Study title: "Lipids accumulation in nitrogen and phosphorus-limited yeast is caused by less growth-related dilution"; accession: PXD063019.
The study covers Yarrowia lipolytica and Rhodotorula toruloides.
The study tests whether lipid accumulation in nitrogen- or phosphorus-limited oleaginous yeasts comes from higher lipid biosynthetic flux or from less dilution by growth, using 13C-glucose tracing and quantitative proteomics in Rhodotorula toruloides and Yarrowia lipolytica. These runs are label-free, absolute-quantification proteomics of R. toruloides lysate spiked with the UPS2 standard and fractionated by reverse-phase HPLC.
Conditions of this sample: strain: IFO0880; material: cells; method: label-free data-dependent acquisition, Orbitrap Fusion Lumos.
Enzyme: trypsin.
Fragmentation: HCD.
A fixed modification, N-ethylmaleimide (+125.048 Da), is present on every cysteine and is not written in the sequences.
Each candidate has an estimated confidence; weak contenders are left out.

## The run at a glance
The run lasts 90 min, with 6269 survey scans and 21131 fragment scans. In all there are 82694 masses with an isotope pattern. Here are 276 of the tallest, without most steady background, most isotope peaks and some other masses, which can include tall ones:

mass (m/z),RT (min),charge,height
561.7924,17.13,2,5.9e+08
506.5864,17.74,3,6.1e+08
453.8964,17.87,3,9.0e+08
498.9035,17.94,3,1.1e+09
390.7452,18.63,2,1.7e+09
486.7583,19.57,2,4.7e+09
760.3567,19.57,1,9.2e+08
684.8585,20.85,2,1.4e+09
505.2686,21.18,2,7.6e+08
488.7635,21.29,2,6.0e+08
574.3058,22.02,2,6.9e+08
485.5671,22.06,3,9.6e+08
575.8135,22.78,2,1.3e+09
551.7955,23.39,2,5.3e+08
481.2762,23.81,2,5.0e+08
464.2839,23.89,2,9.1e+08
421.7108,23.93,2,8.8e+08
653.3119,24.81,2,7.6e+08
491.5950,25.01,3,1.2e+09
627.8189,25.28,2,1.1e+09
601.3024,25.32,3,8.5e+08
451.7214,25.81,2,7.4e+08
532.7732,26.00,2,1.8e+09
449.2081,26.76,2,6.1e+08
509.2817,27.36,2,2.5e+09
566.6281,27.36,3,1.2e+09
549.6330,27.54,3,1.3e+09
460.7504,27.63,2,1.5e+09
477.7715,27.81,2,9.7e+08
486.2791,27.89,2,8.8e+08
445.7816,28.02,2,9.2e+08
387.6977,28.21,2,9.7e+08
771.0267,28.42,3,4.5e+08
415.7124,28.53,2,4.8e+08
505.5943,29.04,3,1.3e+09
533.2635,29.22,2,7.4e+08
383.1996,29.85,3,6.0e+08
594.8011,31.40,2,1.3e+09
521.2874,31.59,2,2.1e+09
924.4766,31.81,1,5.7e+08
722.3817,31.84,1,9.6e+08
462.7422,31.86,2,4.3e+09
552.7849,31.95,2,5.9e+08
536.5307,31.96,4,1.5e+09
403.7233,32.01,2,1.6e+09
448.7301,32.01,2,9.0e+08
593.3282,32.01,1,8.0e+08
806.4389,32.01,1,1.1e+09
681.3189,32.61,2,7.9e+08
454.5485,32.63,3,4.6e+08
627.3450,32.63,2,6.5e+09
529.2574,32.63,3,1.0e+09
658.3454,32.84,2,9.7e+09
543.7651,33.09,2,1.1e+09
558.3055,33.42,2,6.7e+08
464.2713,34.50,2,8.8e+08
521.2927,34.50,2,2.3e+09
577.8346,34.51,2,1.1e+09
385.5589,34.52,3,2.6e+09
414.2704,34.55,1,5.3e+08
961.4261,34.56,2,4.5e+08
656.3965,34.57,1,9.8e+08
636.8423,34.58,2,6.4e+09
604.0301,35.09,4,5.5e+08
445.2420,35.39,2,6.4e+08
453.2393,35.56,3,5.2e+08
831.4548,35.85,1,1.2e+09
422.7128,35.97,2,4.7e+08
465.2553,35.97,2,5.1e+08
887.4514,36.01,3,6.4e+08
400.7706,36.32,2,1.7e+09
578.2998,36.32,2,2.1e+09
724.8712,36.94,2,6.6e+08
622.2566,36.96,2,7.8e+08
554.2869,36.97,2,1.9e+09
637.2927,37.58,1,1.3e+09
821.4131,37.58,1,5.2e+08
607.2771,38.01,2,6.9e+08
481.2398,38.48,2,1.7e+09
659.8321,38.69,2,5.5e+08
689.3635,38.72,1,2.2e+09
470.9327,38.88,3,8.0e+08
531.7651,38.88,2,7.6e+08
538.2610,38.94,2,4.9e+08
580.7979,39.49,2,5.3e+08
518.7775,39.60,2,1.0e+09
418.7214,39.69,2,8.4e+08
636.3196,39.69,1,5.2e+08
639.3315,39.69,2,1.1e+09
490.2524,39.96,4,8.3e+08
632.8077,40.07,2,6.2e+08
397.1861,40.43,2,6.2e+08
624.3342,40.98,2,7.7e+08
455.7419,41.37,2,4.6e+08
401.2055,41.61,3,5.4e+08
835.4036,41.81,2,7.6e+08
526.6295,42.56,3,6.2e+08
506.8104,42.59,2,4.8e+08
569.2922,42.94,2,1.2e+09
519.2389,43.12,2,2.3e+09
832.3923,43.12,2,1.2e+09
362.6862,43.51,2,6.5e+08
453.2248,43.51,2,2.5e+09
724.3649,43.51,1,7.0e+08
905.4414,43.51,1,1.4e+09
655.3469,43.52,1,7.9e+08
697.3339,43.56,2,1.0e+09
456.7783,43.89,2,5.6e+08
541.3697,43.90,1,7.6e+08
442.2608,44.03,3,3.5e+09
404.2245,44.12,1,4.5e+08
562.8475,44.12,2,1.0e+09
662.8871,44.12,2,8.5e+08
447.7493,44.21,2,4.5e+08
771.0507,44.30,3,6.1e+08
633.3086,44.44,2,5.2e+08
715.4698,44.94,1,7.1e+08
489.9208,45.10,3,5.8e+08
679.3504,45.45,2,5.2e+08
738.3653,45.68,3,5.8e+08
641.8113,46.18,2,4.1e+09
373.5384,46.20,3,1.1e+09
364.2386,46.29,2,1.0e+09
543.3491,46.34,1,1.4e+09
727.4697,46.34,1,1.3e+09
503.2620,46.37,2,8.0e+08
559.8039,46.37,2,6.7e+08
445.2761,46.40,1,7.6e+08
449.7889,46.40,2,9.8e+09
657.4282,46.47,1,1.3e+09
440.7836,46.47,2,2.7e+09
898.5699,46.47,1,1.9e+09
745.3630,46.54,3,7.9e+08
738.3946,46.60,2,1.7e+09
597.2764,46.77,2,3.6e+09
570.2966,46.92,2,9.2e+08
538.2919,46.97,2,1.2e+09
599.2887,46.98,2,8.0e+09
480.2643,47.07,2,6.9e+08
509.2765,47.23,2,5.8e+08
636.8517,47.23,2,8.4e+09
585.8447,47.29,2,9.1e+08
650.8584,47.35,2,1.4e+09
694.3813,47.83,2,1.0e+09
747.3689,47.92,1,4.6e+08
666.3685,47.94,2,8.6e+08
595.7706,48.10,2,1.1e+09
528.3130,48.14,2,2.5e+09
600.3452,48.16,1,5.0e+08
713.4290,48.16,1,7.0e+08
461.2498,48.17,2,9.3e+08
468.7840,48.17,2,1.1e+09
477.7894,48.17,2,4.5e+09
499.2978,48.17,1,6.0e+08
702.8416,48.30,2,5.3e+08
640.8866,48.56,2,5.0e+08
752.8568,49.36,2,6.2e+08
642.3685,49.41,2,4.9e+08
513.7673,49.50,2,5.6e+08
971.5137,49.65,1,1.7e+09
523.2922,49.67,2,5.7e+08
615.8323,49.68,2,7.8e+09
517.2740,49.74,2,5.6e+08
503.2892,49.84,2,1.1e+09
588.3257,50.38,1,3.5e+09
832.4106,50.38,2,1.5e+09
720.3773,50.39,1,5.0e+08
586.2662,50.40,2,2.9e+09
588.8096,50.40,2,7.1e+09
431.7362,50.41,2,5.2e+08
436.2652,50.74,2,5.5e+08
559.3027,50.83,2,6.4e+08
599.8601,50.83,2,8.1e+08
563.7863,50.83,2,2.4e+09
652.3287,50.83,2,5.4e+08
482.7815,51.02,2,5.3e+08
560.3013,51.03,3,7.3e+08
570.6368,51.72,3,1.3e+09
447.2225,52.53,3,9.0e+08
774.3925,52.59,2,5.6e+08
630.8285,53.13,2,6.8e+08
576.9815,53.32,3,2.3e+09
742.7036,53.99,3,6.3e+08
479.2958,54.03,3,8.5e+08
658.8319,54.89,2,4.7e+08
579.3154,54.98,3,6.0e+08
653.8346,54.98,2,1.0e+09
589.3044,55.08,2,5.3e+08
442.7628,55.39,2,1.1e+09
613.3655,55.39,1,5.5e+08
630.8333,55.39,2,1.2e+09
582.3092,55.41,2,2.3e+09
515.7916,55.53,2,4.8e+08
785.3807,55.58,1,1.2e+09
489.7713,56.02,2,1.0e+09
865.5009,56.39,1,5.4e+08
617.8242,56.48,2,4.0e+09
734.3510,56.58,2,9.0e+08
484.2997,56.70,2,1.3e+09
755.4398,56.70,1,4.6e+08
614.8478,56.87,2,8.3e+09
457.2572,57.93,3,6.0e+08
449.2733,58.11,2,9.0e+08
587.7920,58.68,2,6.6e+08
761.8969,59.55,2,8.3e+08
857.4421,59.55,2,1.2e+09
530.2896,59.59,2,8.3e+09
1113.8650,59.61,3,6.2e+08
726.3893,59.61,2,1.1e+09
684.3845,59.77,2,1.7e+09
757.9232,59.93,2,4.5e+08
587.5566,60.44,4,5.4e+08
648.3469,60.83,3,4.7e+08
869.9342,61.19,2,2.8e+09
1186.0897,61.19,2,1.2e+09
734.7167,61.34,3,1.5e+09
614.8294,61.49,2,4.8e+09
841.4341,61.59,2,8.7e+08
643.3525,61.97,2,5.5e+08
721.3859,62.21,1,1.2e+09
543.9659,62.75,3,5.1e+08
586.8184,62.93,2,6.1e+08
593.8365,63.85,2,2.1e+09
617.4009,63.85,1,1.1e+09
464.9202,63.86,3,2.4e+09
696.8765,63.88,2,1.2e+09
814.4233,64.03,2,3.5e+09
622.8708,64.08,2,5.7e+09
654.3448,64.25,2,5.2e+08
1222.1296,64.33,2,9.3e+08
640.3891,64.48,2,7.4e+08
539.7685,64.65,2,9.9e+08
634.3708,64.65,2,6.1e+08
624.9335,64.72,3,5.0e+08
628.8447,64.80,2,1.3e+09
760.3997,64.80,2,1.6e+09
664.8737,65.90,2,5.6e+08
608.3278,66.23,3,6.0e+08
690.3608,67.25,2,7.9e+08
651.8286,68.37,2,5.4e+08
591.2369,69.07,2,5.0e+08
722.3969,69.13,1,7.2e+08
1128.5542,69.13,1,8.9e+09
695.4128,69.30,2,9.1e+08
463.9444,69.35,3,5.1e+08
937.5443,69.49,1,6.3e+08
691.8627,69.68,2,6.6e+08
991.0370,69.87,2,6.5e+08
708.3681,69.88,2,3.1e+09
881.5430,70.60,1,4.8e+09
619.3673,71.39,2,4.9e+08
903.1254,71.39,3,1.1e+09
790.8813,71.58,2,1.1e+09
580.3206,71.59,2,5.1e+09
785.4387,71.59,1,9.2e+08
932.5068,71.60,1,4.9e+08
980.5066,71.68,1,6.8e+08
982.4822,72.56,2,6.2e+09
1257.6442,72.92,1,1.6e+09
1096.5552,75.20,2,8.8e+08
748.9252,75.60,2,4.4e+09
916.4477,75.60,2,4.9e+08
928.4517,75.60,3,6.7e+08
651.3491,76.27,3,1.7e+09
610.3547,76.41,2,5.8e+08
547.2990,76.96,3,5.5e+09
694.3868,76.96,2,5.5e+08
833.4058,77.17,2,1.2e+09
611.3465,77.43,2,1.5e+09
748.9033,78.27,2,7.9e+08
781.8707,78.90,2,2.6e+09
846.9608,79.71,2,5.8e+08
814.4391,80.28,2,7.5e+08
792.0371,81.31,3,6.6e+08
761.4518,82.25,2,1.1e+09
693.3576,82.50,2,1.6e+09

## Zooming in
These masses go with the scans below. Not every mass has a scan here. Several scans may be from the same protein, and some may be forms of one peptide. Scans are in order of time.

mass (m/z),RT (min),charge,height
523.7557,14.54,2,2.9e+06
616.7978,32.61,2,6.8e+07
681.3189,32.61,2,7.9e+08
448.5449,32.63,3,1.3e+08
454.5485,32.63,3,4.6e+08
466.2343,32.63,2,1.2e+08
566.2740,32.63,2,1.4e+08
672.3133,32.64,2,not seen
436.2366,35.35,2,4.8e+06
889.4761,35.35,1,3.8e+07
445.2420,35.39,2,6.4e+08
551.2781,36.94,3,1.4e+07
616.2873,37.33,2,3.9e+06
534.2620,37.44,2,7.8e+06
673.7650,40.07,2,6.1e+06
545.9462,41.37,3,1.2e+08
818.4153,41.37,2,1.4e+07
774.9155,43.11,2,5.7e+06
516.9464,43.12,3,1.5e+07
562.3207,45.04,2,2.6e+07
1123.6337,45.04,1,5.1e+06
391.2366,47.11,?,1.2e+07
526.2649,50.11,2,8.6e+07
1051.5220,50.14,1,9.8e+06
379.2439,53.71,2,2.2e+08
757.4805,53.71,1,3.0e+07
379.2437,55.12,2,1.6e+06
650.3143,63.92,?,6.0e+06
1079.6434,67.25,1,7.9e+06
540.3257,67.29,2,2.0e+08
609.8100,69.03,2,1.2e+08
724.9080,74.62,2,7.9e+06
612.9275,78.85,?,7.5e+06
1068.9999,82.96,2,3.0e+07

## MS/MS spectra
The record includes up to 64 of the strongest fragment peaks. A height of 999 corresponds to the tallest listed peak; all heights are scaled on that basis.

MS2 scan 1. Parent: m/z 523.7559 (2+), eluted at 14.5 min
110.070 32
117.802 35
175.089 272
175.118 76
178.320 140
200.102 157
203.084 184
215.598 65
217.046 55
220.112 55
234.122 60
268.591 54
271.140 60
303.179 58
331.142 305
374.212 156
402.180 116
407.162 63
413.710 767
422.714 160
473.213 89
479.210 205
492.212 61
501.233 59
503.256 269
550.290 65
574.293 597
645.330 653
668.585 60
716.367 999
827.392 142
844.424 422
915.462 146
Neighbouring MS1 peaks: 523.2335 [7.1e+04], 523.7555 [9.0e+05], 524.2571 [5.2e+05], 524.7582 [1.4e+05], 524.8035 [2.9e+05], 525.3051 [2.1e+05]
Peak assignments: y1 +R = 175.118; y2 +Q = 303.179; y3 +A = 374.212; y4 +E = 503.256; y5 +A = 574.293; y6 +A = 645.330; y7 +A = 716.367; y8 +Q = 844.424; y8^2 = 422.714; y9 +A = 915.462; b2 +MA = 203.084; b3 +Q = 331.142; b4 +A = 402.180; b5 +A = 473.213; y8-NH3 = 827.392; y8-H2O^2 = 413.710; a2 = 175.089; int(AQ) = 200.102; int(AQA) = 271.140
Top candidate: MAQAAAEAQR
Estimated probability: 0.99
Other possibilities: none found
Protein: Symplekin tight junction protein C terminal-domain containing protein (FGENESH: predicted gene_9.101, A0A0K3CGS5)

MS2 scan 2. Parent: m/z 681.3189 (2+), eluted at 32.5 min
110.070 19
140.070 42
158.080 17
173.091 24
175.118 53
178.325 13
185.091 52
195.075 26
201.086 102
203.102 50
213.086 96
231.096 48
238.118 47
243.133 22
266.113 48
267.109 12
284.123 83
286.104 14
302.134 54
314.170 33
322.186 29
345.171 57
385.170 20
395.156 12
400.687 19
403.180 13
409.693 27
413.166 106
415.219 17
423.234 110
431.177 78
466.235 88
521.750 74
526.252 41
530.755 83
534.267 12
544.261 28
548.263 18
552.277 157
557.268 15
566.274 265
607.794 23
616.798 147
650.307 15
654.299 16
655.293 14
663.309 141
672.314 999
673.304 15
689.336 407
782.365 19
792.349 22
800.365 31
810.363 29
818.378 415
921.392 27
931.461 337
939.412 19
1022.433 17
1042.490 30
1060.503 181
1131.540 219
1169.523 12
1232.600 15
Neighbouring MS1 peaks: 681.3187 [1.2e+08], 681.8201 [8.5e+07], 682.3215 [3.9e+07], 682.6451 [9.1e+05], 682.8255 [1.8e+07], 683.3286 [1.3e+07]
Peak assignments: y1 +R = 175.118; y2 +F = 322.186; y3 +T = 423.234; y4 +E = 552.277; y5 +H = 689.336; y5^2 = 345.171; y6 +E = 818.378; y6^2 = 409.693; y7 +L = 931.461; y7^2 = 466.235; y8 +E = 1060.503; y8^2 = 530.755; y9 +A = 1131.540; y9^2 = 566.274; y10 +T = 1232.600; y10^2 = 616.798; b2 +ET = 231.096; b3 +A = 302.134; b4 +E = 431.177; b5 +L = 544.261; b6 +E = 673.304; b7 +H = 810.363; b8 +E = 939.412; y4-H2O = 534.267; y6-H2O = 800.365; y6-H2O^2 = 400.687; y8-H2O = 1042.490; y8-H2O^2 = 521.750; y9-H2O^2 = 557.268; y10-H2O^2 = 607.794; b2-H2O = 213.086; b3-H2O = 284.123; b4-H2O = 413.166; b5-H2O = 526.252; b6-H2O = 655.293; b7-H2O = 792.349; b8-H2O = 921.392; b9-H2O = 1022.433; a2 = 203.102; a4 = 403.180; a7 = 782.365; prec-H2O^2 = 672.314; int(TA) = 173.091; int(AE) = 201.086; int(EL) = 243.133; int(EH) = 267.109; int(AEL) = 314.170; int(TAEL) = 415.219; immonium H = 110.070
Top candidate: ETAELEHETFR
Estimated probability: 0.99
Other possibilities: none found
Protein: ATP synthase subunit 4 (FGENESH: predicted gene_6.276, A0A0K3CEX5)

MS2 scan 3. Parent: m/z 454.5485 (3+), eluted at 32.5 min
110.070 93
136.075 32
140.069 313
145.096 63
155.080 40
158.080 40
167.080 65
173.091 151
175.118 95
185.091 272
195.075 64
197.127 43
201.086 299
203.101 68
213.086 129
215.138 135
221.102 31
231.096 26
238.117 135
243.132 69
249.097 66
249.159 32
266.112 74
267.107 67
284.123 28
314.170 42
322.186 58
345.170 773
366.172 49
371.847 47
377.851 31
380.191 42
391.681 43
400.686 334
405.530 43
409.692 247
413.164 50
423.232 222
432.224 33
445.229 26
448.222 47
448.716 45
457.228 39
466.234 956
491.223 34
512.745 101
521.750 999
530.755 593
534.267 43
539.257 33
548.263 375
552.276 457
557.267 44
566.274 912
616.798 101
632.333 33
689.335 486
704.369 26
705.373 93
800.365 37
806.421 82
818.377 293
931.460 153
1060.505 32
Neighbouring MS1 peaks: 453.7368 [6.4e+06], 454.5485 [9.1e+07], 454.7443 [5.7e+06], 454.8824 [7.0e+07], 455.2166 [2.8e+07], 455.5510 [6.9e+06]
The same neutral mass as scan 2, at another charge and at about the same time. Shared peaks include that scan's y6, y6^2, y7, y7^2, y8, y8^2, y9^2 and y10^2.
Peak assignments: y1 +R = 175.118; y2 +F = 322.186; y3 +T = 423.232; y4 +E = 552.276; y5 +H = 689.335; y5^2 = 345.170; y6 +E = 818.377; y6^2 = 409.692; y7 +L = 931.460; y7^2 = 466.234; y8 +E = 1060.505; y8^2 = 530.755; y9^2 +A = 566.274; y9^3 = 377.851; y10^2 +T = 616.798; b2 +ET = 231.096; y4-H2O = 534.267; y6-H2O = 800.365; y6-H2O^2 = 400.686; y7-H2O^2 = 457.228; y8-H2O^2 = 521.750; y9-H2O^2 = 557.267; b2-H2O = 213.086; b3-H2O = 284.123; b4-H2O = 413.164; a2 = 203.101; int(TA-CO) = 145.096; int(TA-H2O) = 155.080; int(TA) = 173.091; int(AE) = 201.086; int(EL-CO) = 215.138; int(EL) = 243.132; int(EH-H2O) = 249.097; int(EH) = 267.107; int(AEL) = 314.170; int(LEH) = 380.191; immonium H = 110.070
Top candidate: ETAELEHETFR
Estimated probability: 0.99
Other possibilities: none found
Protein: ATP synthase subunit 4 (FGENESH: predicted gene_6.276, A0A0K3CEX5)

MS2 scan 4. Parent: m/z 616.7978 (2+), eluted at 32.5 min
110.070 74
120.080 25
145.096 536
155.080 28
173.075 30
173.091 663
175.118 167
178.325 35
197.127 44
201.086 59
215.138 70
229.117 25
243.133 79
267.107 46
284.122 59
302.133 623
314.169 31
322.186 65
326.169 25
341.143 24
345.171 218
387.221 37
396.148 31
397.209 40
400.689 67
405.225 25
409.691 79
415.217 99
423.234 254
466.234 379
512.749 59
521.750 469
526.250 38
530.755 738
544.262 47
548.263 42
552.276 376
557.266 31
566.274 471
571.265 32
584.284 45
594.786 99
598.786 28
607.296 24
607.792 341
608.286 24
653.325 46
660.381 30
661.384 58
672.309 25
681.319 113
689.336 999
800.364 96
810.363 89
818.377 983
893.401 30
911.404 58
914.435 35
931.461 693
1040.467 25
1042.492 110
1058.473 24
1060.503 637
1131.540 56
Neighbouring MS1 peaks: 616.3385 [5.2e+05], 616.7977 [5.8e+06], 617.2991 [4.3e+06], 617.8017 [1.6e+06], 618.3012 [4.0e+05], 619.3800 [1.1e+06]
Relative to scan 2, the neutral mass is about 129.04 Da lighter. The two peak together, so the shorter may have broken off the longer in the ion source. The peaks in common include scan 2's y6, y6^2, y7, y7^2, y8, y8^2, y9 and y9^2. Moved by the same mass: scan 2's b3 to 173.091 (b2 here), b4 to 302.133 (b3 here), b5 to 415.217 (b4 here), b6 to 544.262 (b5 here), b7 to 681.319 (b6 here).
Peak assignments: y1 +R = 175.118; y2 +F = 322.186; y3 +T = 423.234; y4 +E = 552.276; y5 +H = 689.336; y5^2 = 345.171; y6 +E = 818.377; y6^2 = 409.691; y7 +L = 931.461; y7^2 = 466.234; y8 +E = 1060.503; y8^2 = 530.755; y9 +A = 1131.540; y9^2 = 566.274; b2 +TA = 173.091; b3 +E = 302.133; b4 +L = 415.217; b5 +E = 544.262; b6 +H = 681.319; b7 +E = 810.363; b8 +T = 911.404; b9 +F = 1058.473; y3-H2O = 405.225; y5-NH3 = 672.309; y6-H2O = 800.364; y6-H2O^2 = 400.689; y7-NH3 = 914.435; y8-H2O = 1042.492; y8-H2O^2 = 521.750; y9-H2O^2 = 557.266; b2-H2O = 155.080; b3-H2O = 284.122; b4-H2O = 397.209; b5-H2O = 526.250; b8-H2O = 893.401; b9-H2O = 1040.467; a2 = 145.096; a4 = 387.221; a6 = 653.325; prec-H2O^2 = 607.792; prec-NH3^2 = 608.286; int(AE) = 201.086; int(EL-CO) = 215.138; int(EL) = 243.133; int(EH) = 267.107; int(AEL) = 314.169; int(EHE) = 396.148; immonium H = 110.070; immonium F = 120.080
Top candidate: TAELEHETFR
Estimated probability: 0.99
Other possibilities: none found
Protein: ATP synthase subunit 4 (FGENESH: predicted gene_6.276, A0A0K3CEX5)

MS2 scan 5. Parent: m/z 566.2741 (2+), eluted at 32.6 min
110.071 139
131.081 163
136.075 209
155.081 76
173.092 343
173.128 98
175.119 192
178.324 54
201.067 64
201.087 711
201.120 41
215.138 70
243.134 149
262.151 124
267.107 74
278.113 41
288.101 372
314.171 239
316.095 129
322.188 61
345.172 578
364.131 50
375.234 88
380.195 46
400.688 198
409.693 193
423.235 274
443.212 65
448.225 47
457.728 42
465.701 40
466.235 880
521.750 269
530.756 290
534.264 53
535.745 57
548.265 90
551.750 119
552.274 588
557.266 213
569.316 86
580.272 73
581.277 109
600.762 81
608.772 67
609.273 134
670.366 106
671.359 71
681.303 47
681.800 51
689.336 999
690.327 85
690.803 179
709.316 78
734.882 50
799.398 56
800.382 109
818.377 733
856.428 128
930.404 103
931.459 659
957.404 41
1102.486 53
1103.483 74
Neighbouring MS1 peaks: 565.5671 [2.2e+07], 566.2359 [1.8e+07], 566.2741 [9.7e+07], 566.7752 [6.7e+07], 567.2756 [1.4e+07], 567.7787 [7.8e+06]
Compared with scan 4, the neutral mass is about 101.05 Da lighter. The two peak together, so the shorter may have broken off the longer in the ion source. Recurring here: that scan's y4, y5, y5^2, y6, y6^2, y7, y7^2 and y8^2. Moved by the same mass: that scan's b3 to 201.087 (b2 here), b4 to 314.171 (b3 here), b5 to 443.212 (b4 here), b6 to 580.272 (b5 here), b7 to 709.316 (b6 here).
Peak assignments: y1 +R = 175.119; y2 +F = 322.188; y3 +T = 423.235; y4 +E = 552.274; y5 +H = 689.336; y5^2 = 345.172; y6 +E = 818.377; y6^2 = 409.693; y7 +L = 931.459; y7^2 = 466.235; y8^2 +E = 530.756; b2 +AE = 201.087; b3 +L = 314.171; b4 +E = 443.212; b5 +H = 580.272; b6 +E = 709.316; y4-H2O = 534.264; y6-H2O^2 = 400.688; y8-H2O^2 = 521.750; a2 = 173.092; prec-H2O^2 = 557.266; int(EL-CO) = 215.138; int(EL) = 243.134; int(EH) = 267.107; int(LEH) = 380.195; immonium H = 110.071
Top candidate: AELEHETFR
Estimated probability: 0.99
Other possibilities: none found
Protein: ATP synthase subunit 4 (FGENESH: predicted gene_6.276, A0A0K3CEX5)

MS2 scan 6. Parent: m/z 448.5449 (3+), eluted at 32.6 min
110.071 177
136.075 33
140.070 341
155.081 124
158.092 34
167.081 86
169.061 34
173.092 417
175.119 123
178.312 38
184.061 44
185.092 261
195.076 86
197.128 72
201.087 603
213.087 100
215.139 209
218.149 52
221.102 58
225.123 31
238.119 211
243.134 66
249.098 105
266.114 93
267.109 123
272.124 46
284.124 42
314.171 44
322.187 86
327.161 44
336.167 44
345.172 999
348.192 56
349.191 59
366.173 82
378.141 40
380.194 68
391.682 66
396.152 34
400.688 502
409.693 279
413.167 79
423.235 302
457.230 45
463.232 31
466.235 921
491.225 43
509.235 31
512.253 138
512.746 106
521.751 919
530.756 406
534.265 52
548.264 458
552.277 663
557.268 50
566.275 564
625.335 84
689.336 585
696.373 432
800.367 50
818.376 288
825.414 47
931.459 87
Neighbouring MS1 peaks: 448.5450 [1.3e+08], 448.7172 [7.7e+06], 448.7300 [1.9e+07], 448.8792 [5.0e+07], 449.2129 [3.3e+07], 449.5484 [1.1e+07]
Relative to scan 2, the neutral mass is about 18.01 Da lighter. Shared peaks include that scan's y5, y5^2, y6, y6^2, y7, y7^2, y8^2 and y9^2. Shifted by that mass: that scan's b2 to 213.087, b3 to 284.124, b4 to 413.167.
Peak assignments: y1 +R = 175.119; y2 +F = 322.187; y3 +T = 423.235; y4 +E = 552.277; y5 +H = 689.336; y5^2 = 345.172; y6 +E = 818.376; y6^2 = 409.693; y7 +L = 931.459; y7^2 = 466.235; y8^2 +E = 530.756; y9^2 +A = 566.275; b2 +(-18.01)-ET = 213.087; b3 +A = 284.124; b4 +E = 413.167; y1-NH3 = 158.092; y4-H2O = 534.265; y5-H2O^2 = 336.167; y6-H2O = 800.367; y6-H2O^2 = 400.688; y7-H2O^2 = 457.230; y8-H2O^2 = 521.751; y9-H2O^2 = 557.268; b2-H2O = 195.076; b3-H2O = 266.114; a2 = 185.092; int(TA-H2O) = 155.081; int(TA) = 173.092; int(AE) = 201.087; int(EL-CO) = 215.139; int(EL-H2O) = 225.123; int(EL) = 243.134; int(EH-H2O) = 249.098; int(EH) = 267.109; int(AEL) = 314.171; int(EHE-H2O) = 378.141; int(LEH) = 380.194; int(EHE) = 396.152; int(ELEH) = 509.235; immonium H = 110.071
Top candidate: (-18.01)-ETAELEHETFR
Estimated probability: 0.70
Other possibilities: none found
Protein: ATP synthase subunit 4 (FGENESH: predicted gene_6.276, A0A0K3CEX5), if the peptide is right

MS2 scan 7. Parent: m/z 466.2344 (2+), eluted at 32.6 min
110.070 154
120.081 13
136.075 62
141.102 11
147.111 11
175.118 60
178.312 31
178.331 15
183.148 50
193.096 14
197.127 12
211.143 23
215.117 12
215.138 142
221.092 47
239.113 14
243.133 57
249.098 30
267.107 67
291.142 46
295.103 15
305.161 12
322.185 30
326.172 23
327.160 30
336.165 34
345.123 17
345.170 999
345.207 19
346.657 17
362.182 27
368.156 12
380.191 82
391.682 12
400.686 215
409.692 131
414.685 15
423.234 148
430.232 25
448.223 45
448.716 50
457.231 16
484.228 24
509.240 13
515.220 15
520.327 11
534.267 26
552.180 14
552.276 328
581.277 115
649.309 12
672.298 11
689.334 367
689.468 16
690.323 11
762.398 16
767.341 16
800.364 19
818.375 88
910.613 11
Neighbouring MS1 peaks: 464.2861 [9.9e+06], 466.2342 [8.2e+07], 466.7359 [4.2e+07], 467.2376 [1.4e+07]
Relative to scan 5, this peptide measures about 200.08 Da lighter. The two peak together, so the shorter may have broken off the longer in the ion source. Shared peaks include scan 5's y1, y2, y3, y4, y5, y5^2, y6 and y6^2. Shifted by that mass: that scan's b4 to 243.133 (b2 here), b5 to 380.191 (b3 here).
Peak assignments: y1 +R = 175.118; y2 +F = 322.185; y3 +T = 423.234; y4 +E = 552.276; y5 +H = 689.334; y5^2 = 345.170; y6 +E = 818.375; y6^2 = 409.692; b2 +LE = 243.133; b3 +H = 380.191; y2-NH3 = 305.161; y4-H2O = 534.267; y5-H2O^2 = 336.165; y6-H2O = 800.364; y6-H2O^2 = 400.686; b3-H2O = 362.182; a2 = 215.138; prec-H2O^2 = 457.231; int(EH-CO) = 239.113; int(EH-H2O) = 249.098; int(EH) = 267.107; int(HET) = 368.156; int(HETF) = 515.220; immonium H = 110.070; immonium F = 120.081
Top candidate: LEHETFR
Estimated probability: 0.99
Other possibilities: none found
Protein: ATP synthase subunit 4 (FGENESH: predicted gene_6.276, A0A0K3CEX5)

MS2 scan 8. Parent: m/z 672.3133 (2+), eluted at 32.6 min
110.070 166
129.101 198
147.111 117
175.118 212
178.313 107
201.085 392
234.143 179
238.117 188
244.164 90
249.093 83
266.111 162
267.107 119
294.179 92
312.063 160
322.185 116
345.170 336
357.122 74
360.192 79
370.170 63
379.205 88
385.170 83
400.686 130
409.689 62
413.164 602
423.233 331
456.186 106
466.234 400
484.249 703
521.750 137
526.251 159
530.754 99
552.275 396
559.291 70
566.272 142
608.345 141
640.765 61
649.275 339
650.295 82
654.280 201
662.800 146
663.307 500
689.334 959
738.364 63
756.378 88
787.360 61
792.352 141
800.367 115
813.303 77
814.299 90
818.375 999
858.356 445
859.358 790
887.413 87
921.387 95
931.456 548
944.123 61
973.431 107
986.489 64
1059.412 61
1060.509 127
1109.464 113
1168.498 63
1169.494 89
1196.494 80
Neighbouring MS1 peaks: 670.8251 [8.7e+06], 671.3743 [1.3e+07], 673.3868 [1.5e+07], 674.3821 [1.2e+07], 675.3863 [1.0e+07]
Relative to scan 2, this peptide measures about 18.01 Da lighter. Recurring here: that scan's y5^2, y6, y6^2, y7, y7^2, y8, y8^2 and y9^2. Moved by the same mass: that scan's b4 to 413.164, b5 to 526.251, b7 to 792.352, b8 to 921.387.
Peak assignments: y1 +R = 175.118; y2 +F = 322.185; y3 +T = 423.233; y4 +E = 552.275; y5 +H = 689.334; y5^2 = 345.170; y6 +E = 818.375; y6^2 = 409.689; y7 +L = 931.456; y7^2 = 466.234; y8 +E = 1060.509; y8^2 = 530.754; y9^2 +A = 566.272; b4 = 413.164; b5 +L = 526.251; b7 +EH = 792.352; b8 +E = 921.387; b10 +TF = 1169.494; y6-H2O = 800.367; y6-H2O^2 = 400.686; y8-H2O^2 = 521.750; b3-H2O = 266.111; a4 = 385.170; prec-H2O^2 = 663.307; int(AE) = 201.085; int(EH) = 267.107; immonium H = 110.070
Top candidate: (-18.01)-ETAELEHETFR
Estimated probability: 0.75
Other possibilities: none found
Protein: ATP synthase subunit 4 (FGENESH: predicted gene_6.276, A0A0K3CEX5), if the peptide is right

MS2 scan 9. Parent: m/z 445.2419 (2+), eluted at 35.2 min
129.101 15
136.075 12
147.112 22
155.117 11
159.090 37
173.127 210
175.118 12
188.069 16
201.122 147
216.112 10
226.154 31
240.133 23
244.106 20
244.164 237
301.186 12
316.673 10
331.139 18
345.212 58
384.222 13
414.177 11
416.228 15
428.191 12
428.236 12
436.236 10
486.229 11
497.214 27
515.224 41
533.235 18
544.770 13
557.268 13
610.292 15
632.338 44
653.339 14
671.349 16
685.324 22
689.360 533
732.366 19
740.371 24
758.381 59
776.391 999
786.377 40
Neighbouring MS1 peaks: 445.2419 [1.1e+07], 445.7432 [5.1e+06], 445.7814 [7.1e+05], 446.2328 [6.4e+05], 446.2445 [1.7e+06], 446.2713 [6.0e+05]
Peak assignments: y1 +K = 147.112; y2 +P = 244.164; y3 +T = 345.212; y5 +WT = 632.338; y5^2 = 316.673; y6 +G = 689.360; y7 +S = 776.391; b2 +IS = 201.122; y1-H2O = 129.101; y2-H2O = 226.154; y6-H2O = 671.349; y7-H2O = 758.381; b3-H2O = 240.133; a2 = 173.127; prec-H2O^2 = 436.236; int(GW-CO) = 216.112; int(GW) = 244.106; int(SGW) = 331.139; int(WTTP) = 486.229; immonium W = 159.090
Top candidate: ISGWTTPK
Estimated probability: 0.99
Other possibilities: none found
Protein: Aconitate hydratase, mitochondrial (AAT19DRAFT_11624, A0A2S9ZW40)

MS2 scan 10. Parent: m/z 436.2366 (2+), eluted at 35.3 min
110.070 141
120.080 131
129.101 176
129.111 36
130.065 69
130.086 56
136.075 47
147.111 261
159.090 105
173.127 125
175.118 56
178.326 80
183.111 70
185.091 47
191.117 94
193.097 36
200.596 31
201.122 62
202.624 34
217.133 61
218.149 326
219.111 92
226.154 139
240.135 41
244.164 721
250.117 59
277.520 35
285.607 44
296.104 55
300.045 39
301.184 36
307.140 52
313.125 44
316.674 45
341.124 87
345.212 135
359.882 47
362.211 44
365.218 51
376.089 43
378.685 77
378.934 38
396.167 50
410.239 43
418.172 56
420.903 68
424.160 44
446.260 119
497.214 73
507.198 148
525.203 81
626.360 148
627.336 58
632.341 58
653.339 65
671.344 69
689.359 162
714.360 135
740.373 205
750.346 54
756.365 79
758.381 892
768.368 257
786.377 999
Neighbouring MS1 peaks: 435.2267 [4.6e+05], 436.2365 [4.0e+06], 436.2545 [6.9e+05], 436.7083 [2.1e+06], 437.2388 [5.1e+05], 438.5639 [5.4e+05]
Compared with scan 9, this peptide measures about 18.01 Da lighter. Recurring here: that scan's y1, y2, y3, y5, y5^2 and y6. Shifted by that mass: scan 9's b2 to 183.111, y7 to 758.381.
Peak assignments: y1 +K = 147.111; y2 +P = 244.164; y3 +T = 345.212; y4 +T = 446.260; y5 +W = 632.341; y5^2 = 316.674; y6 +G = 689.359; y7 +S(-18.01) = 758.381; b2 +IS(-18.01) = 183.111; b3 +G = 240.135; y1-H2O = 129.101; y1-NH3 = 130.086; y2-H2O = 226.154; y6-H2O = 671.344; y7-H2O = 740.373; immonium W = 159.090
Top candidate: IS(-18.01)GWTTPK
Estimated probability: 0.85
Other possibilities: none found
Protein: Aconitate hydratase, mitochondrial (AAT19DRAFT_11624, A0A2S9ZW40)

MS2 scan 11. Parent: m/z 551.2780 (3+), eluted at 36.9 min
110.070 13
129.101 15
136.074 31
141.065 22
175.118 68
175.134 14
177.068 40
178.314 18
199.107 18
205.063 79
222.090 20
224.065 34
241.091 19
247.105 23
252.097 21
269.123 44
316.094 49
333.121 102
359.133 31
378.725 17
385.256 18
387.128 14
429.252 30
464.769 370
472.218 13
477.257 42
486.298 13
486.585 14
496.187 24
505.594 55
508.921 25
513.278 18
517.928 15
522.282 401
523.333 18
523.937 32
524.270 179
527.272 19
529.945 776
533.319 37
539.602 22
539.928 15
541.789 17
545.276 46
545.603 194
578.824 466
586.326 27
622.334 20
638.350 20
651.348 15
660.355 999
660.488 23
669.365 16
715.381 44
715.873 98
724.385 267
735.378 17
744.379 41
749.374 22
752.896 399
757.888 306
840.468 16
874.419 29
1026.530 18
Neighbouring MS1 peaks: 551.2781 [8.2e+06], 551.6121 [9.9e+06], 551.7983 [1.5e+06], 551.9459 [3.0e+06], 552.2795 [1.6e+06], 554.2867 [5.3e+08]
Peak assignments: y1 +R = 175.118; y3 +PI = 385.256; y4 +T = 486.298; y6^2 +NR = 378.725; y7^2 +T = 429.252; y8^2 +A = 464.769; y9^2 +D = 522.282; y10^2 +L = 578.824; y11^2 +Y = 660.355; y12^2 +Q = 724.385; y13^2 +G = 752.896; b2 +M(+15.99)G = 205.063; b3 +Q = 333.121; b4 +Y = 496.187; y7-NH3 = 840.468; y9-NH3 = 1026.530; y9-H2O^2 = 513.278; y11-H2O^2 = 651.348; y12-H2O^2 = 715.381; y12-NH3^2 = 715.873; y13-NH3^2 = 744.379; b2-CH4SO = 141.065; b3-CH4SO = 269.123; b3-NH3 = 316.094; a2 = 177.068; prec-CH4SO^3 = 529.945; prec-H2O^3 = 545.276; prec-NH3^3 = 545.603; int(TP) = 199.107; immonium Y = 136.074
Top candidate: M(+15.99)GQYLDATNRTPIR
Estimated probability: 0.99
Other possibilities: none found
Protein: Aconitate hydratase, mitochondrial (AAT19DRAFT_11624, A0A2S9ZW40)

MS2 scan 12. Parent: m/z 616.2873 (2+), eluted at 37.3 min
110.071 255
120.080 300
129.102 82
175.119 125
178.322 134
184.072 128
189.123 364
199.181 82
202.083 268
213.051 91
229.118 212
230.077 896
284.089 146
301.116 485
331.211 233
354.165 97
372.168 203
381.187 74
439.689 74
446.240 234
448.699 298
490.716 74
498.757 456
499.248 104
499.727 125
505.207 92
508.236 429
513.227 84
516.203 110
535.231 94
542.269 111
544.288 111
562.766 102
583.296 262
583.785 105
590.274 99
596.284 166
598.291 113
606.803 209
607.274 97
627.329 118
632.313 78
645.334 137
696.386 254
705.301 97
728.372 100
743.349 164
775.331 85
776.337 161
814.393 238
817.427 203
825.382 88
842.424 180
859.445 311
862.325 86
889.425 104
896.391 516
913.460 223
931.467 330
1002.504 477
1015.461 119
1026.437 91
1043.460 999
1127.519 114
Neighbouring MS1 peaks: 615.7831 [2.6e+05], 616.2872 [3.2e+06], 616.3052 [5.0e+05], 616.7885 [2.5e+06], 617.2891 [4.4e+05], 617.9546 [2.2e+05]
Peak assignments: y2 +VA = 189.123; y5 +HAF = 544.288; y6 +T = 645.334; y8 +TA = 817.427; y9 +N = 931.467; y10 +A = 1002.504; b2 +ND = 230.077; b3 +A = 301.116; b5 +NT = 516.203; b9 = 896.391; b9^2 = 448.699; b10 +F = 1043.460; y6-H2O = 627.329; y9-H2O = 913.460; b2-NH3 = 213.051; b3-NH3 = 284.089; b9-H2O^2 = 439.689; b10-NH3 = 1026.437; b10-H2O^2 = 513.227; b11-H2O^2 = 562.766; a2 = 202.083; a10 = 1015.461; int(ATHA) = 381.187; immonium H = 110.071; immonium F = 120.080
Top candidate: NDANTATHAFVA
Estimated probability: 0.99
Other possibilities: none found
Protein: Aconitate hydratase, mitochondrial (AAT19DRAFT_11624, A0A2S9ZW40)

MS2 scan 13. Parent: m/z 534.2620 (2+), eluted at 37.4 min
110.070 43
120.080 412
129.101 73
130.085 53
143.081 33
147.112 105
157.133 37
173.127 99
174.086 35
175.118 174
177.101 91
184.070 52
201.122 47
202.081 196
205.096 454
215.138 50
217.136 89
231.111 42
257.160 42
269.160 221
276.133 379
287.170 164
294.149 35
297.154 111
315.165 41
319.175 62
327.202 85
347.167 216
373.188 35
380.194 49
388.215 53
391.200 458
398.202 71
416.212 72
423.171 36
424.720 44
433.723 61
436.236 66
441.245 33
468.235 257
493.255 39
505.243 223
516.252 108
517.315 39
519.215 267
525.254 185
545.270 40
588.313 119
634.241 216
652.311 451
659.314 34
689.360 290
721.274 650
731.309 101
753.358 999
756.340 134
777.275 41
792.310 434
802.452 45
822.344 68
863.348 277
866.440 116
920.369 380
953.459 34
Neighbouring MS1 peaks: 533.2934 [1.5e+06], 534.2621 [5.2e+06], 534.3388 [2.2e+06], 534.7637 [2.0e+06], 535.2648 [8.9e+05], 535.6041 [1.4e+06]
Peak assignments: y1 +K = 147.112; y2 +M(+15.99) = 294.149; y3 +P = 391.200; y4 +N = 505.243; y5 +F = 652.311; y6 +T = 753.358; y7 +L = 866.440; y7^2 = 433.723; y8 +S = 953.459; b3 +GGS = 202.081; b4 +L = 315.165; b5 +T = 416.212; y1-H2O = 129.101; y1-NH3 = 130.085; y3-CH4SO = 327.202; y3-H2O = 373.188; y4-CH4SO = 441.245; y5-CH4SO = 588.313; y6-CH4SO = 689.360; y7-H2O^2 = 424.720; y8-H2O^2 = 468.235; b3-H2O = 184.070; b4-H2O = 297.154; b5-H2O = 398.202; b6-H2O = 545.270; b7-H2O = 659.314; a3 = 174.086; a4 = 287.170; a5 = 388.215; prec-H2O^2 = 525.254; int(SL-CO) = 173.127; int(SL) = 201.122; int(LT) = 215.138; immonium F = 120.080
Top candidate: GGSLTFNPM(+15.99)K
Estimated probability: 0.98
Other possibilities: none found
Protein: Aconitate hydratase, mitochondrial (AAT19DRAFT_11624, A0A2S9ZW40)

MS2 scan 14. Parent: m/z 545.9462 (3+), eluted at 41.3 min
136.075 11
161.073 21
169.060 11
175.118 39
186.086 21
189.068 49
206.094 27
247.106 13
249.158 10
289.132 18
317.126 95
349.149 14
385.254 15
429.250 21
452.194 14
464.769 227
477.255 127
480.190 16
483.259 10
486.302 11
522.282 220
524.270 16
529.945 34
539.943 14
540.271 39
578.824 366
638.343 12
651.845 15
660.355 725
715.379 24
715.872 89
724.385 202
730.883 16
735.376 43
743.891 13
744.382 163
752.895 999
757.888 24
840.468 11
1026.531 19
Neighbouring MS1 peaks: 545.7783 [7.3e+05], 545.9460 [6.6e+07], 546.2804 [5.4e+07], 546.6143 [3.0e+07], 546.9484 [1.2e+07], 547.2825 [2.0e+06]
Relative to scan 11, the neutral mass is about 16.00 Da lighter. Shared peaks include scan 11's y4, y7^2, y8^2, y9^2, y10^2, y11^2, y12^2 and y13^2. Shifted by that mass: that scan's b2 to 189.068, b3 to 317.126, b4 to 480.190.
Peak assignments: y1 +R = 175.118; y3 +PI = 385.254; y4 +T = 486.302; y7^2 +TNR = 429.250; y8^2 +A = 464.769; y9^2 +D = 522.282; y10^2 +L = 578.824; y11^2 +Y = 660.355; y12^2 +Q = 724.385; y12^3 = 483.259; y13^2 +G = 752.895; b2 +MG = 189.068; b3 +Q = 317.126; b4 +Y = 480.190; y7-NH3 = 840.468; y9-NH3 = 1026.531; y11-NH3^2 = 651.845; y12-H2O^2 = 715.379; y12-NH3^2 = 715.872; y13-H2O^2 = 743.891; y13-NH3^2 = 744.382; a2 = 161.073; a3 = 289.132; a4 = 452.194; prec-H2O^3 = 539.943; prec-NH3^3 = 540.271; int(GQ) = 186.086; int(GQY) = 349.149; immonium Y = 136.075
Top candidate: MGQYLDATNRTPIR
Estimated probability: 0.99
Other possibilities: none found
Protein: Aconitate hydratase, mitochondrial (AAT19DRAFT_11624, A0A2S9ZW40)

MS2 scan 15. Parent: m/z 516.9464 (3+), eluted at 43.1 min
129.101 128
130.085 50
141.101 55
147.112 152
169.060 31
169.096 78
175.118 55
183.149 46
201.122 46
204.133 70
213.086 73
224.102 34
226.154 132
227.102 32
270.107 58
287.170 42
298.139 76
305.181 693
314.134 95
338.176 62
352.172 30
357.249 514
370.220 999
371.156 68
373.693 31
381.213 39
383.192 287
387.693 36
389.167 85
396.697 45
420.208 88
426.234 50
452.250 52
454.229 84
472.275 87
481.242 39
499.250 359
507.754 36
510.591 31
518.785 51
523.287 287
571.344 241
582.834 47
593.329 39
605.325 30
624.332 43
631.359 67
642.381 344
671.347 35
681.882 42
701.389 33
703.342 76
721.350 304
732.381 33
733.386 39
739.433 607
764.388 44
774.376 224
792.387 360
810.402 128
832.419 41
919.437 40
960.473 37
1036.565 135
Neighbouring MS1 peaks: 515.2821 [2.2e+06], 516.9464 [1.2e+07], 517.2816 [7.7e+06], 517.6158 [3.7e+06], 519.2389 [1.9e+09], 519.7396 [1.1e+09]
Peak assignments: y1 +K = 147.112; y3 +PL = 357.249; y4 +D = 472.275; y5 +V = 571.344; y6 +A = 642.381; y7 +P = 739.433; y7^2 = 370.220; y10 +PEA = 1036.565; y10^2 = 518.785; y11^2 +K = 582.834; y12^2 +P = 631.359; y13^2 +T = 681.882; b8 = 810.402; b9^2 +P = 454.229; y1-H2O = 129.101; y1-NH3 = 130.085; y14-H2O^2 = 701.389; b2-H2O = 169.060; b3-H2O = 270.107; b7-H2O = 721.350; b8-H2O = 792.387; b8-H2O^2 = 396.697; b10-H2O = 960.473; int(AP-CO) = 141.101; int(AP) = 169.096; int(DP) = 213.086; int(PK) = 226.154; int(PE) = 227.102; int(PEA) = 298.139; int(PAVD) = 383.192; int(KPEA) = 426.234; int(PKPE) = 452.250; int(PKPEA) = 523.287; int(PAVDPL) = 593.329
Top candidate: EGTPKPEAPAVDPLK
Estimated probability: 0.99
Other possibilities: none found
Protein: Symplekin tight junction protein C terminal-domain containing protein (FGENESH: predicted gene_9.101, A0A0K3CGS5)

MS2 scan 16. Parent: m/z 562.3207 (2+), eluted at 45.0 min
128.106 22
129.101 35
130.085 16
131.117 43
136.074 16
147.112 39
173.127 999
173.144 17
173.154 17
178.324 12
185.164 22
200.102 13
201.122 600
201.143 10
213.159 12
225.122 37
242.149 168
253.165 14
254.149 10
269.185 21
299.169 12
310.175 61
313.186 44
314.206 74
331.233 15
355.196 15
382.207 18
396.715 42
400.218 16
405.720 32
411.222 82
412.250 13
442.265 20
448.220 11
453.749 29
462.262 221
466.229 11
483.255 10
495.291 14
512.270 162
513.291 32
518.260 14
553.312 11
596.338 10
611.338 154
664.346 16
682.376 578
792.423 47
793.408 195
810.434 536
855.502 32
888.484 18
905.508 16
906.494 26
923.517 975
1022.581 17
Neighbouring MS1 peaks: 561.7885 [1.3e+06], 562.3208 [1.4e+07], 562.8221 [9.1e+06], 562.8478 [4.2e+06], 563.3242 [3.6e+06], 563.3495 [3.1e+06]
Peak assignments: y1 +K = 147.112; y2 +Y = 310.175; y3 +T = 411.222; y4 +T = 512.270; y5 +V = 611.338; y6 +A = 682.376; y7 +Q = 810.434; y7^2 = 405.720; y8 +I = 923.517; y8^2 = 462.262; y9 +V = 1022.581; b2 +TV = 201.122; b3 +I = 314.206; b4 +Q = 442.265; y1-H2O = 129.101; y1-NH3 = 130.085; y7-H2O = 792.423; y7-NH3 = 793.408; y7-H2O^2 = 396.715; y8-H2O = 905.508; y8-NH3 = 906.494; y8-NH3^2 = 453.749; b5-H2O = 495.291; a2 = 173.127; prec-H2O^2 = 553.312; int(VI-CO) = 185.164; int(QA) = 200.102; int(VI) = 213.159; int(IQ) = 242.149; int(QAV) = 299.169; int(IQA) = 313.186; int(QAVT) = 400.218; immonium Y = 136.074
Top candidate: TVIQAVTTYK
Estimated probability: 0.99
Other possibilities: none found
Protein: Symplekin tight junction protein C terminal-domain containing protein (FGENESH: predicted gene_9.101, A0A0K3CGS5)

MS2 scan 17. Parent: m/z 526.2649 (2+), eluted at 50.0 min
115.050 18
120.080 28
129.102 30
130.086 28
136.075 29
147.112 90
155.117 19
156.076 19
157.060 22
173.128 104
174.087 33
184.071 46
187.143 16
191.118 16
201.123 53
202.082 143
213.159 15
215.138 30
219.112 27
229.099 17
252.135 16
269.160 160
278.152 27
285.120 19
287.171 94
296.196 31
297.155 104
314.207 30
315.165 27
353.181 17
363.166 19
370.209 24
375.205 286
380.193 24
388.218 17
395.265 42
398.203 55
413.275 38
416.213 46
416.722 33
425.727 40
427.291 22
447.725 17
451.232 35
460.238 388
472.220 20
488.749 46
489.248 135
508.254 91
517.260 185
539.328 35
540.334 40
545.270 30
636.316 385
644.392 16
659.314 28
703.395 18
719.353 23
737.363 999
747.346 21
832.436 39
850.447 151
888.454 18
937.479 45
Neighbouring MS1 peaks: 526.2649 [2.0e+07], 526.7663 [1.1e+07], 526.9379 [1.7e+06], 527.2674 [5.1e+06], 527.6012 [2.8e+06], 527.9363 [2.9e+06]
Compared with scan 13, the neutral mass is about 15.99 Da lighter. Recurring here: that scan's b3, b4, b5 and y1. Moved by the same mass: that scan's y2 to 278.152, y3 to 375.205, y4 to 489.248, y5 to 636.316, y6 to 737.363.
Peak assignments: y1 +K = 147.112; y2 +M = 278.152; y3 +P = 375.205; y4 +N = 489.248; y5 +F = 636.316; y6 +T = 737.363; y7 +L = 850.447; y7^2 = 425.727; y8 +S = 937.479; b2 +GG = 115.050; b3 +S = 202.082; b4 +L = 315.165; b5 +T = 416.213; y1-H2O = 129.102; y1-NH3 = 130.086; y4-NH3 = 472.220; y6-H2O = 719.353; y7-H2O = 832.436; y7-H2O^2 = 416.722; y8-H2O^2 = 460.238; y9-H2O^2 = 488.749; b3-H2O = 184.071; b4-H2O = 297.155; b5-H2O = 398.203; b6-H2O = 545.270; b7-H2O = 659.314; a3 = 174.087; a4 = 287.171; a5 = 388.218; prec-H2O^2 = 517.260; int(SL-CO) = 173.128; int(LT-CO) = 187.143; int(SL) = 201.123; int(LT) = 215.138; int(PM) = 229.099; int(TFN) = 363.166; immonium F = 120.080
Top candidate: GGSLTFNPMK
Estimated probability: 0.99
Other possibilities: none found
Protein: Aconitate hydratase, mitochondrial (AAT19DRAFT_11624, A0A2S9ZW40)

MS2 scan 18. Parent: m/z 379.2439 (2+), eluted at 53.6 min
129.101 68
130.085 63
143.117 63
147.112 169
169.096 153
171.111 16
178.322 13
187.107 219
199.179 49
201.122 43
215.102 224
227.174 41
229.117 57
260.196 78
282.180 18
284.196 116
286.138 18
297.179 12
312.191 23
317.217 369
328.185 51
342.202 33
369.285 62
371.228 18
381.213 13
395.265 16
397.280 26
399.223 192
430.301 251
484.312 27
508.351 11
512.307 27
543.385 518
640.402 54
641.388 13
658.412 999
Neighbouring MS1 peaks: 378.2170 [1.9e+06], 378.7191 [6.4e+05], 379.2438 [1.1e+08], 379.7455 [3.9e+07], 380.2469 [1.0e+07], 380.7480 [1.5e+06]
Peak assignments: y1 +K = 147.112; y2 +I = 260.196; y3 +G = 317.217; y4 +I = 430.301; y5 +L = 543.385; y6 +D = 658.412; b2 +VD = 215.102; b3 +L = 328.185; y1-H2O = 129.101; y1-NH3 = 130.085; y6-H2O = 640.402; y6-NH3 = 641.388; a2 = 187.107; int(IG-CO) = 143.117; int(IG) = 171.111; int(LI-CO) = 199.179; int(DL-CO) = 201.122; int(LI) = 227.174; int(DL) = 229.117; int(LIG) = 284.196; int(DLI) = 342.202; int(LIGI) = 397.280; int(DLIG) = 399.223
Top candidate: VDLIGIK
Estimated probability: 0.98
Other possibilities: none found
Protein: Aconitate hydratase, mitochondrial (AAT19DRAFT_11624, A0A2S9ZW40)

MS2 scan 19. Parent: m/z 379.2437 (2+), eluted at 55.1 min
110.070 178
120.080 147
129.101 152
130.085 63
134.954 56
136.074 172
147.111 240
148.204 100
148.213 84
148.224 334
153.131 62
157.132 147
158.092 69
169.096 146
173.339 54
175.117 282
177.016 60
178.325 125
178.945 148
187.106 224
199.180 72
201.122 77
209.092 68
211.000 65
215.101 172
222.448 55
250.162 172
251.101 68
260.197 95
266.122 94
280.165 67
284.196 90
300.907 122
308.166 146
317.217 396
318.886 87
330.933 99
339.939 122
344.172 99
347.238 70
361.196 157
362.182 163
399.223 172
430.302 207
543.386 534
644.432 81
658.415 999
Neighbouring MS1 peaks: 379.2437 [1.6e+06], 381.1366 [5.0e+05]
Same precursor as scan 18, but 2 min later. The peaks in common include scan 18's b2, y1, y2, y3, y4, y5 and y6.
Peak assignments: y1 +K = 147.111; y2 +I = 260.197; y3 +G = 317.217; y4 +I = 430.302; y5 +L = 543.386; y6 +D = 658.415; b2 +VD = 215.101; y1-H2O = 129.101; y1-NH3 = 130.085; a2 = 187.106; int(LIG) = 284.196; int(DLIG) = 399.223
Top candidate: VDLIGIK
Estimated probability: 0.95
Other possibilities: none found
Protein: Aconitate hydratase, mitochondrial (AAT19DRAFT_11624, A0A2S9ZW40)

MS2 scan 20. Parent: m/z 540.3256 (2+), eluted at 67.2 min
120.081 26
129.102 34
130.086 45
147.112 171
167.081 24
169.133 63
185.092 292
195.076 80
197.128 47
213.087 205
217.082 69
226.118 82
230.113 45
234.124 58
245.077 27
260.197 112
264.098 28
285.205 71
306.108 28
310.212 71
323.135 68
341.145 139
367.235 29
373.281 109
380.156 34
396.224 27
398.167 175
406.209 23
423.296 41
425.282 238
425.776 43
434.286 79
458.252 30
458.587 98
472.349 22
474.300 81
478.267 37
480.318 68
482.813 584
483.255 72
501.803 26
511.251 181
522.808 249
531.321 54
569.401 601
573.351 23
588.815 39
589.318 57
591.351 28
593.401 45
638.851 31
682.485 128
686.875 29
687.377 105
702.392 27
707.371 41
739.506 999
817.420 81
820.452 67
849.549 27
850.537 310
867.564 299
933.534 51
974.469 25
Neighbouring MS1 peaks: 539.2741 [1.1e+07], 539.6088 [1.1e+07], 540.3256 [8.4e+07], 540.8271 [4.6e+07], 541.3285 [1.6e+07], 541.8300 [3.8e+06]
Peak assignments: y1 +K = 147.112; y2 +I = 260.197; y3 +L = 373.281; y4 +V = 472.349; y5 +P = 569.401; y5^2 = 285.205; y6 +L = 682.485; y7 +G = 739.506; y8 +Q = 867.564; y8^2 = 434.286; y9^2 +P = 482.813; b2 +DP = 213.087; b3 +Q = 341.145; b4 +G = 398.167; b5 +L = 511.251; b7 +PV = 707.371; b8 +L = 820.452; b9 +I = 933.534; y1-H2O = 129.102; y1-NH3 = 130.086; y8-NH3 = 850.537; y8-NH3^2 = 425.776; y9-NH3^2 = 474.300; b2-H2O = 195.076; b3-H2O = 323.135; b4-H2O = 380.156; a2 = 185.092; a5 = 483.255; prec-H2O^2 = 531.321; int(PV-CO) = 169.133; int(PV) = 197.128; int(PQ) = 226.118; int(LPV) = 310.212; int(GLPV) = 367.235; int(PQGL) = 396.224; int(LPVL) = 423.296
Top candidate: DPQGLPVLIK
Estimated probability: 0.99
Other possibilities: none found
Protein: Aconitate hydratase, mitochondrial (AAT19DRAFT_11624, A0A2S9ZW40)

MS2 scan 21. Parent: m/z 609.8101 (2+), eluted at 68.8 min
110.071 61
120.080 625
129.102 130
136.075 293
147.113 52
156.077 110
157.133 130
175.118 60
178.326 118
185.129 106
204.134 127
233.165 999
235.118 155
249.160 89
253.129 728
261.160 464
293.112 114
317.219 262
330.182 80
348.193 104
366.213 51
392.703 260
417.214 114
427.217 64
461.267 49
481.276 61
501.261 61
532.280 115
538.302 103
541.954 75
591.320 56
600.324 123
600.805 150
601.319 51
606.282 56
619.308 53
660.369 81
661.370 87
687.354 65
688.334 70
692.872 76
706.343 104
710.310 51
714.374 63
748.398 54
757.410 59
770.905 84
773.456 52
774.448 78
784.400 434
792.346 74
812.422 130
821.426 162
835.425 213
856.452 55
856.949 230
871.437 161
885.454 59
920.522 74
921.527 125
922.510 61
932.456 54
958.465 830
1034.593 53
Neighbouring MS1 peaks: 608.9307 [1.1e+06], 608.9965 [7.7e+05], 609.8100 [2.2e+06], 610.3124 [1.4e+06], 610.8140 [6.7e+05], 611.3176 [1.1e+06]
Peak assignments: nothing assigned
Top candidate: no peptide assigned

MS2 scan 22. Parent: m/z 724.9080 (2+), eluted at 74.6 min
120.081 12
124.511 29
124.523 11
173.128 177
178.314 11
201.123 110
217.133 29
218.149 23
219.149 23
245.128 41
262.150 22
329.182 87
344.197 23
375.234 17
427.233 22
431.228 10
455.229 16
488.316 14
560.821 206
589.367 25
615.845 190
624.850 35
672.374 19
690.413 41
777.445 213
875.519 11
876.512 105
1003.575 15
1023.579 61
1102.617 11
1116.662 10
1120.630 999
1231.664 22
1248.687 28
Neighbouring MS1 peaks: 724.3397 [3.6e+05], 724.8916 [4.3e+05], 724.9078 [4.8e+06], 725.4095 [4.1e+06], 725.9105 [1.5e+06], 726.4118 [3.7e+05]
Peak assignments: y2 +SR = 262.150; y3 +L = 375.234; y4 +L = 488.316; y5 +T = 589.367; y6 +T = 690.413; y7 +S = 777.445; y8 +V = 876.512; y9 +F = 1023.579; y10 +P = 1120.630; y10^2 = 560.821; y11 +Q = 1248.687; y11^2 = 624.850; b2 +SL = 201.123; b3 +Q = 329.182; b6 +PFV = 672.374; y10-H2O = 1102.617; y11-NH3 = 1231.664; y11-H2O^2 = 615.845; a2 = 173.128; int(PF-CO) = 217.133; int(PF) = 245.128; int(PFV) = 344.197; int(PFVS) = 431.228; immonium F = 120.081
Top candidate: SLQPFVSTTLLSR
Estimated probability: 0.99
Other possibilities: none found
Protein: Symplekin tight junction protein C terminal-domain containing protein (FGENESH: predicted gene_9.101, A0A0K3CGS5)

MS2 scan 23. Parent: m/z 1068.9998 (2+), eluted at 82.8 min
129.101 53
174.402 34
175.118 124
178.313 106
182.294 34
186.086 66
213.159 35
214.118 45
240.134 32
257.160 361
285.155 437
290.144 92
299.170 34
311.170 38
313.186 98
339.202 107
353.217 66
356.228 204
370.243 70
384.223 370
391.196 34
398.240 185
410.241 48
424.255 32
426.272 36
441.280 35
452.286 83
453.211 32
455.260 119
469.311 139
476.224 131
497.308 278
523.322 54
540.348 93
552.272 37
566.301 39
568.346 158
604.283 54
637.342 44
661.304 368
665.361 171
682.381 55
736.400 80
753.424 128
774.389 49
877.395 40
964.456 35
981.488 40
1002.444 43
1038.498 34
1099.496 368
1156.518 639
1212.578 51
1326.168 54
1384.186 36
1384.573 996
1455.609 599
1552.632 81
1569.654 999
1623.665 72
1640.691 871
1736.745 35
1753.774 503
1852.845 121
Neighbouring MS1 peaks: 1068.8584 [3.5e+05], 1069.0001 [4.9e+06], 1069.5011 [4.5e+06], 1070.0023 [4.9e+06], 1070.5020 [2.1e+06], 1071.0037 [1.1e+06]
Peak assignments: y1 +R = 175.118; y2 +D = 290.144; y3 +W = 476.224; y4 +Q = 604.283; y5 +G = 661.304; y6 +I = 774.389; y7 +C = 1002.444; y8 +P = 1099.496; y9 +G = 1156.518; y10 +C = 1384.573; y11 +A = 1455.609; y12 +N = 1569.654; y13 +A = 1640.691; y14 +L = 1753.774; y14^2 = 877.395; y15 +V = 1852.845; b3 +AGG = 186.086; b4 +V = 285.155; b5 +V = 384.223; b6 +L = 497.308; b7 +A = 568.346; b8 +N = 682.381; b9 +A = 753.424; b10 +C = 981.488; b11 +G = 1038.498; y12-NH3 = 1552.632; y13-NH3 = 1623.665; y14-NH3 = 1736.745; b8-NH3 = 665.361; b9-NH3 = 736.400; b10-NH3 = 964.456; a4 = 257.160; a5 = 356.228; a6 = 469.311; a7 = 540.348; int(VL) = 213.159; int(GGV) = 214.118; int(LAN) = 299.170; int(GGVV) = 313.186; int(VLAN) = 398.240
Top candidate: AGGVVLANACGPCIGQWDR
Estimated probability: 0.99
Other possibilities: none found
Protein: Aconitate hydratase, mitochondrial (AAT19DRAFT_11624, A0A2S9ZW40)

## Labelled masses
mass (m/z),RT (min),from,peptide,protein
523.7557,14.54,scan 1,MAQAAAEAQR,Symplekin tight junction protein C terminal-domain containing protein (A0A0K3CGS5)
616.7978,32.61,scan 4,TAELEHETFR,ATP synthase subunit 4 (A0A0K3CEX5)
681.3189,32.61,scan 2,ETAELEHETFR,ATP synthase subunit 4 (A0A0K3CEX5)
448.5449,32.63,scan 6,(-18.01)-ETAELEHETFR (uncertain),"ATP synthase subunit 4 (A0A0K3CEX5), if the peptide is right"
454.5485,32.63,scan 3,ETAELEHETFR,ATP synthase subunit 4 (A0A0K3CEX5)
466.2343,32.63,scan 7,LEHETFR,ATP synthase subunit 4 (A0A0K3CEX5)
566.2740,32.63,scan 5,AELEHETFR,ATP synthase subunit 4 (A0A0K3CEX5)
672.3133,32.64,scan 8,(-18.01)-ETAELEHETFR (uncertain),"ATP synthase subunit 4 (A0A0K3CEX5), if the peptide is right"
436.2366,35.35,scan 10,IS(-18.01)GWTTPK,"Aconitate hydratase, mitochondrial (A0A2S9ZW40)"
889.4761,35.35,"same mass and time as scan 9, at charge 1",ISGWTTPK,"Aconitate hydratase, mitochondrial (A0A2S9ZW40)"
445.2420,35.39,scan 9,ISGWTTPK,"Aconitate hydratase, mitochondrial (A0A2S9ZW40)"
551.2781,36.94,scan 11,M(+15.99)GQYLDATNRTPIR,"Aconitate hydratase, mitochondrial (A0A2S9ZW40)"
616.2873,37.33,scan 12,NDANTATHAFVA,"Aconitate hydratase, mitochondrial (A0A2S9ZW40)"
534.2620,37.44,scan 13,GGSLTFNPM(+15.99)K,"Aconitate hydratase, mitochondrial (A0A2S9ZW40)"
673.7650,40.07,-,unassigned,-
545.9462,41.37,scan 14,MGQYLDATNRTPIR,"Aconitate hydratase, mitochondrial (A0A2S9ZW40)"
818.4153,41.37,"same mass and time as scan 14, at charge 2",MGQYLDATNRTPIR,"Aconitate hydratase, mitochondrial (A0A2S9ZW40)"
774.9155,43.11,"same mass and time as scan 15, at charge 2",EGTPKPEAPAVDPLK,Symplekin tight junction protein C terminal-domain containing protein (A0A0K3CGS5)
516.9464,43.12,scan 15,EGTPKPEAPAVDPLK,Symplekin tight junction protein C terminal-domain containing protein (A0A0K3CGS5)
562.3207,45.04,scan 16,TVIQAVTTYK,Symplekin tight junction protein C terminal-domain containing protein (A0A0K3CGS5)
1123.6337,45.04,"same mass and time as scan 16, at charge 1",TVIQAVTTYK,Symplekin tight junction protein C terminal-domain containing protein (A0A0K3CGS5)
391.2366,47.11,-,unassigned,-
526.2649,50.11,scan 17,GGSLTFNPMK,"Aconitate hydratase, mitochondrial (A0A2S9ZW40)"
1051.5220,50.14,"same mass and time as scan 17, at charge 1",GGSLTFNPMK,"Aconitate hydratase, mitochondrial (A0A2S9ZW40)"
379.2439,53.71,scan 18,VDLIGIK,"Aconitate hydratase, mitochondrial (A0A2S9ZW40)"
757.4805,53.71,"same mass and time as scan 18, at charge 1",VDLIGIK,"Aconitate hydratase, mitochondrial (A0A2S9ZW40)"
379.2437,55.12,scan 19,VDLIGIK,"Aconitate hydratase, mitochondrial (A0A2S9ZW40)"
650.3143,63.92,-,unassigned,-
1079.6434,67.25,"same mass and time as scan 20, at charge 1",DPQGLPVLIK,"Aconitate hydratase, mitochondrial (A0A2S9ZW40)"
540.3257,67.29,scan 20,DPQGLPVLIK,"Aconitate hydratase, mitochondrial (A0A2S9ZW40)"
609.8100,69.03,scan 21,unassigned,-
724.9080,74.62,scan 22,SLQPFVSTTLLSR,Symplekin tight junction protein C terminal-domain containing protein (A0A0K3CGS5)
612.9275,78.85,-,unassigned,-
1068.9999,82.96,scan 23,AGGVVLANACGPCIGQWDR,"Aconitate hydratase, mitochondrial (A0A2S9ZW40)"

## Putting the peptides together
- Scans 1, 15, 16 and 22: 4 peptides of Symplekin tight junction protein C terminal-domain containing protein (FGENESH: predicted gene_9.101, A0A0K3CGS5). These scans cover residues 264-273, 352-366 and 923-945 of its 1040 residues.
- Scans 2, 3, 4, 5 and 7: 4 peptides of ATP synthase subunit 4 (FGENESH: predicted gene_6.276, A0A0K3CEX5). These scans cover residues 157-167 of its 238 residues. Scans 6 and 8 may belong here too.
- Scans 9, 10, 11, 12, 13, 14, 17, 18, 19, 20 and 23: 7 peptides of Aconitate hydratase, mitochondrial (AAT19DRAFT_11624, A0A2S9ZW40). These scans cover residues 240-247, 305-318, 441-459, 482-493, 504-513, 580-589 and 727-733 of its 783 residues.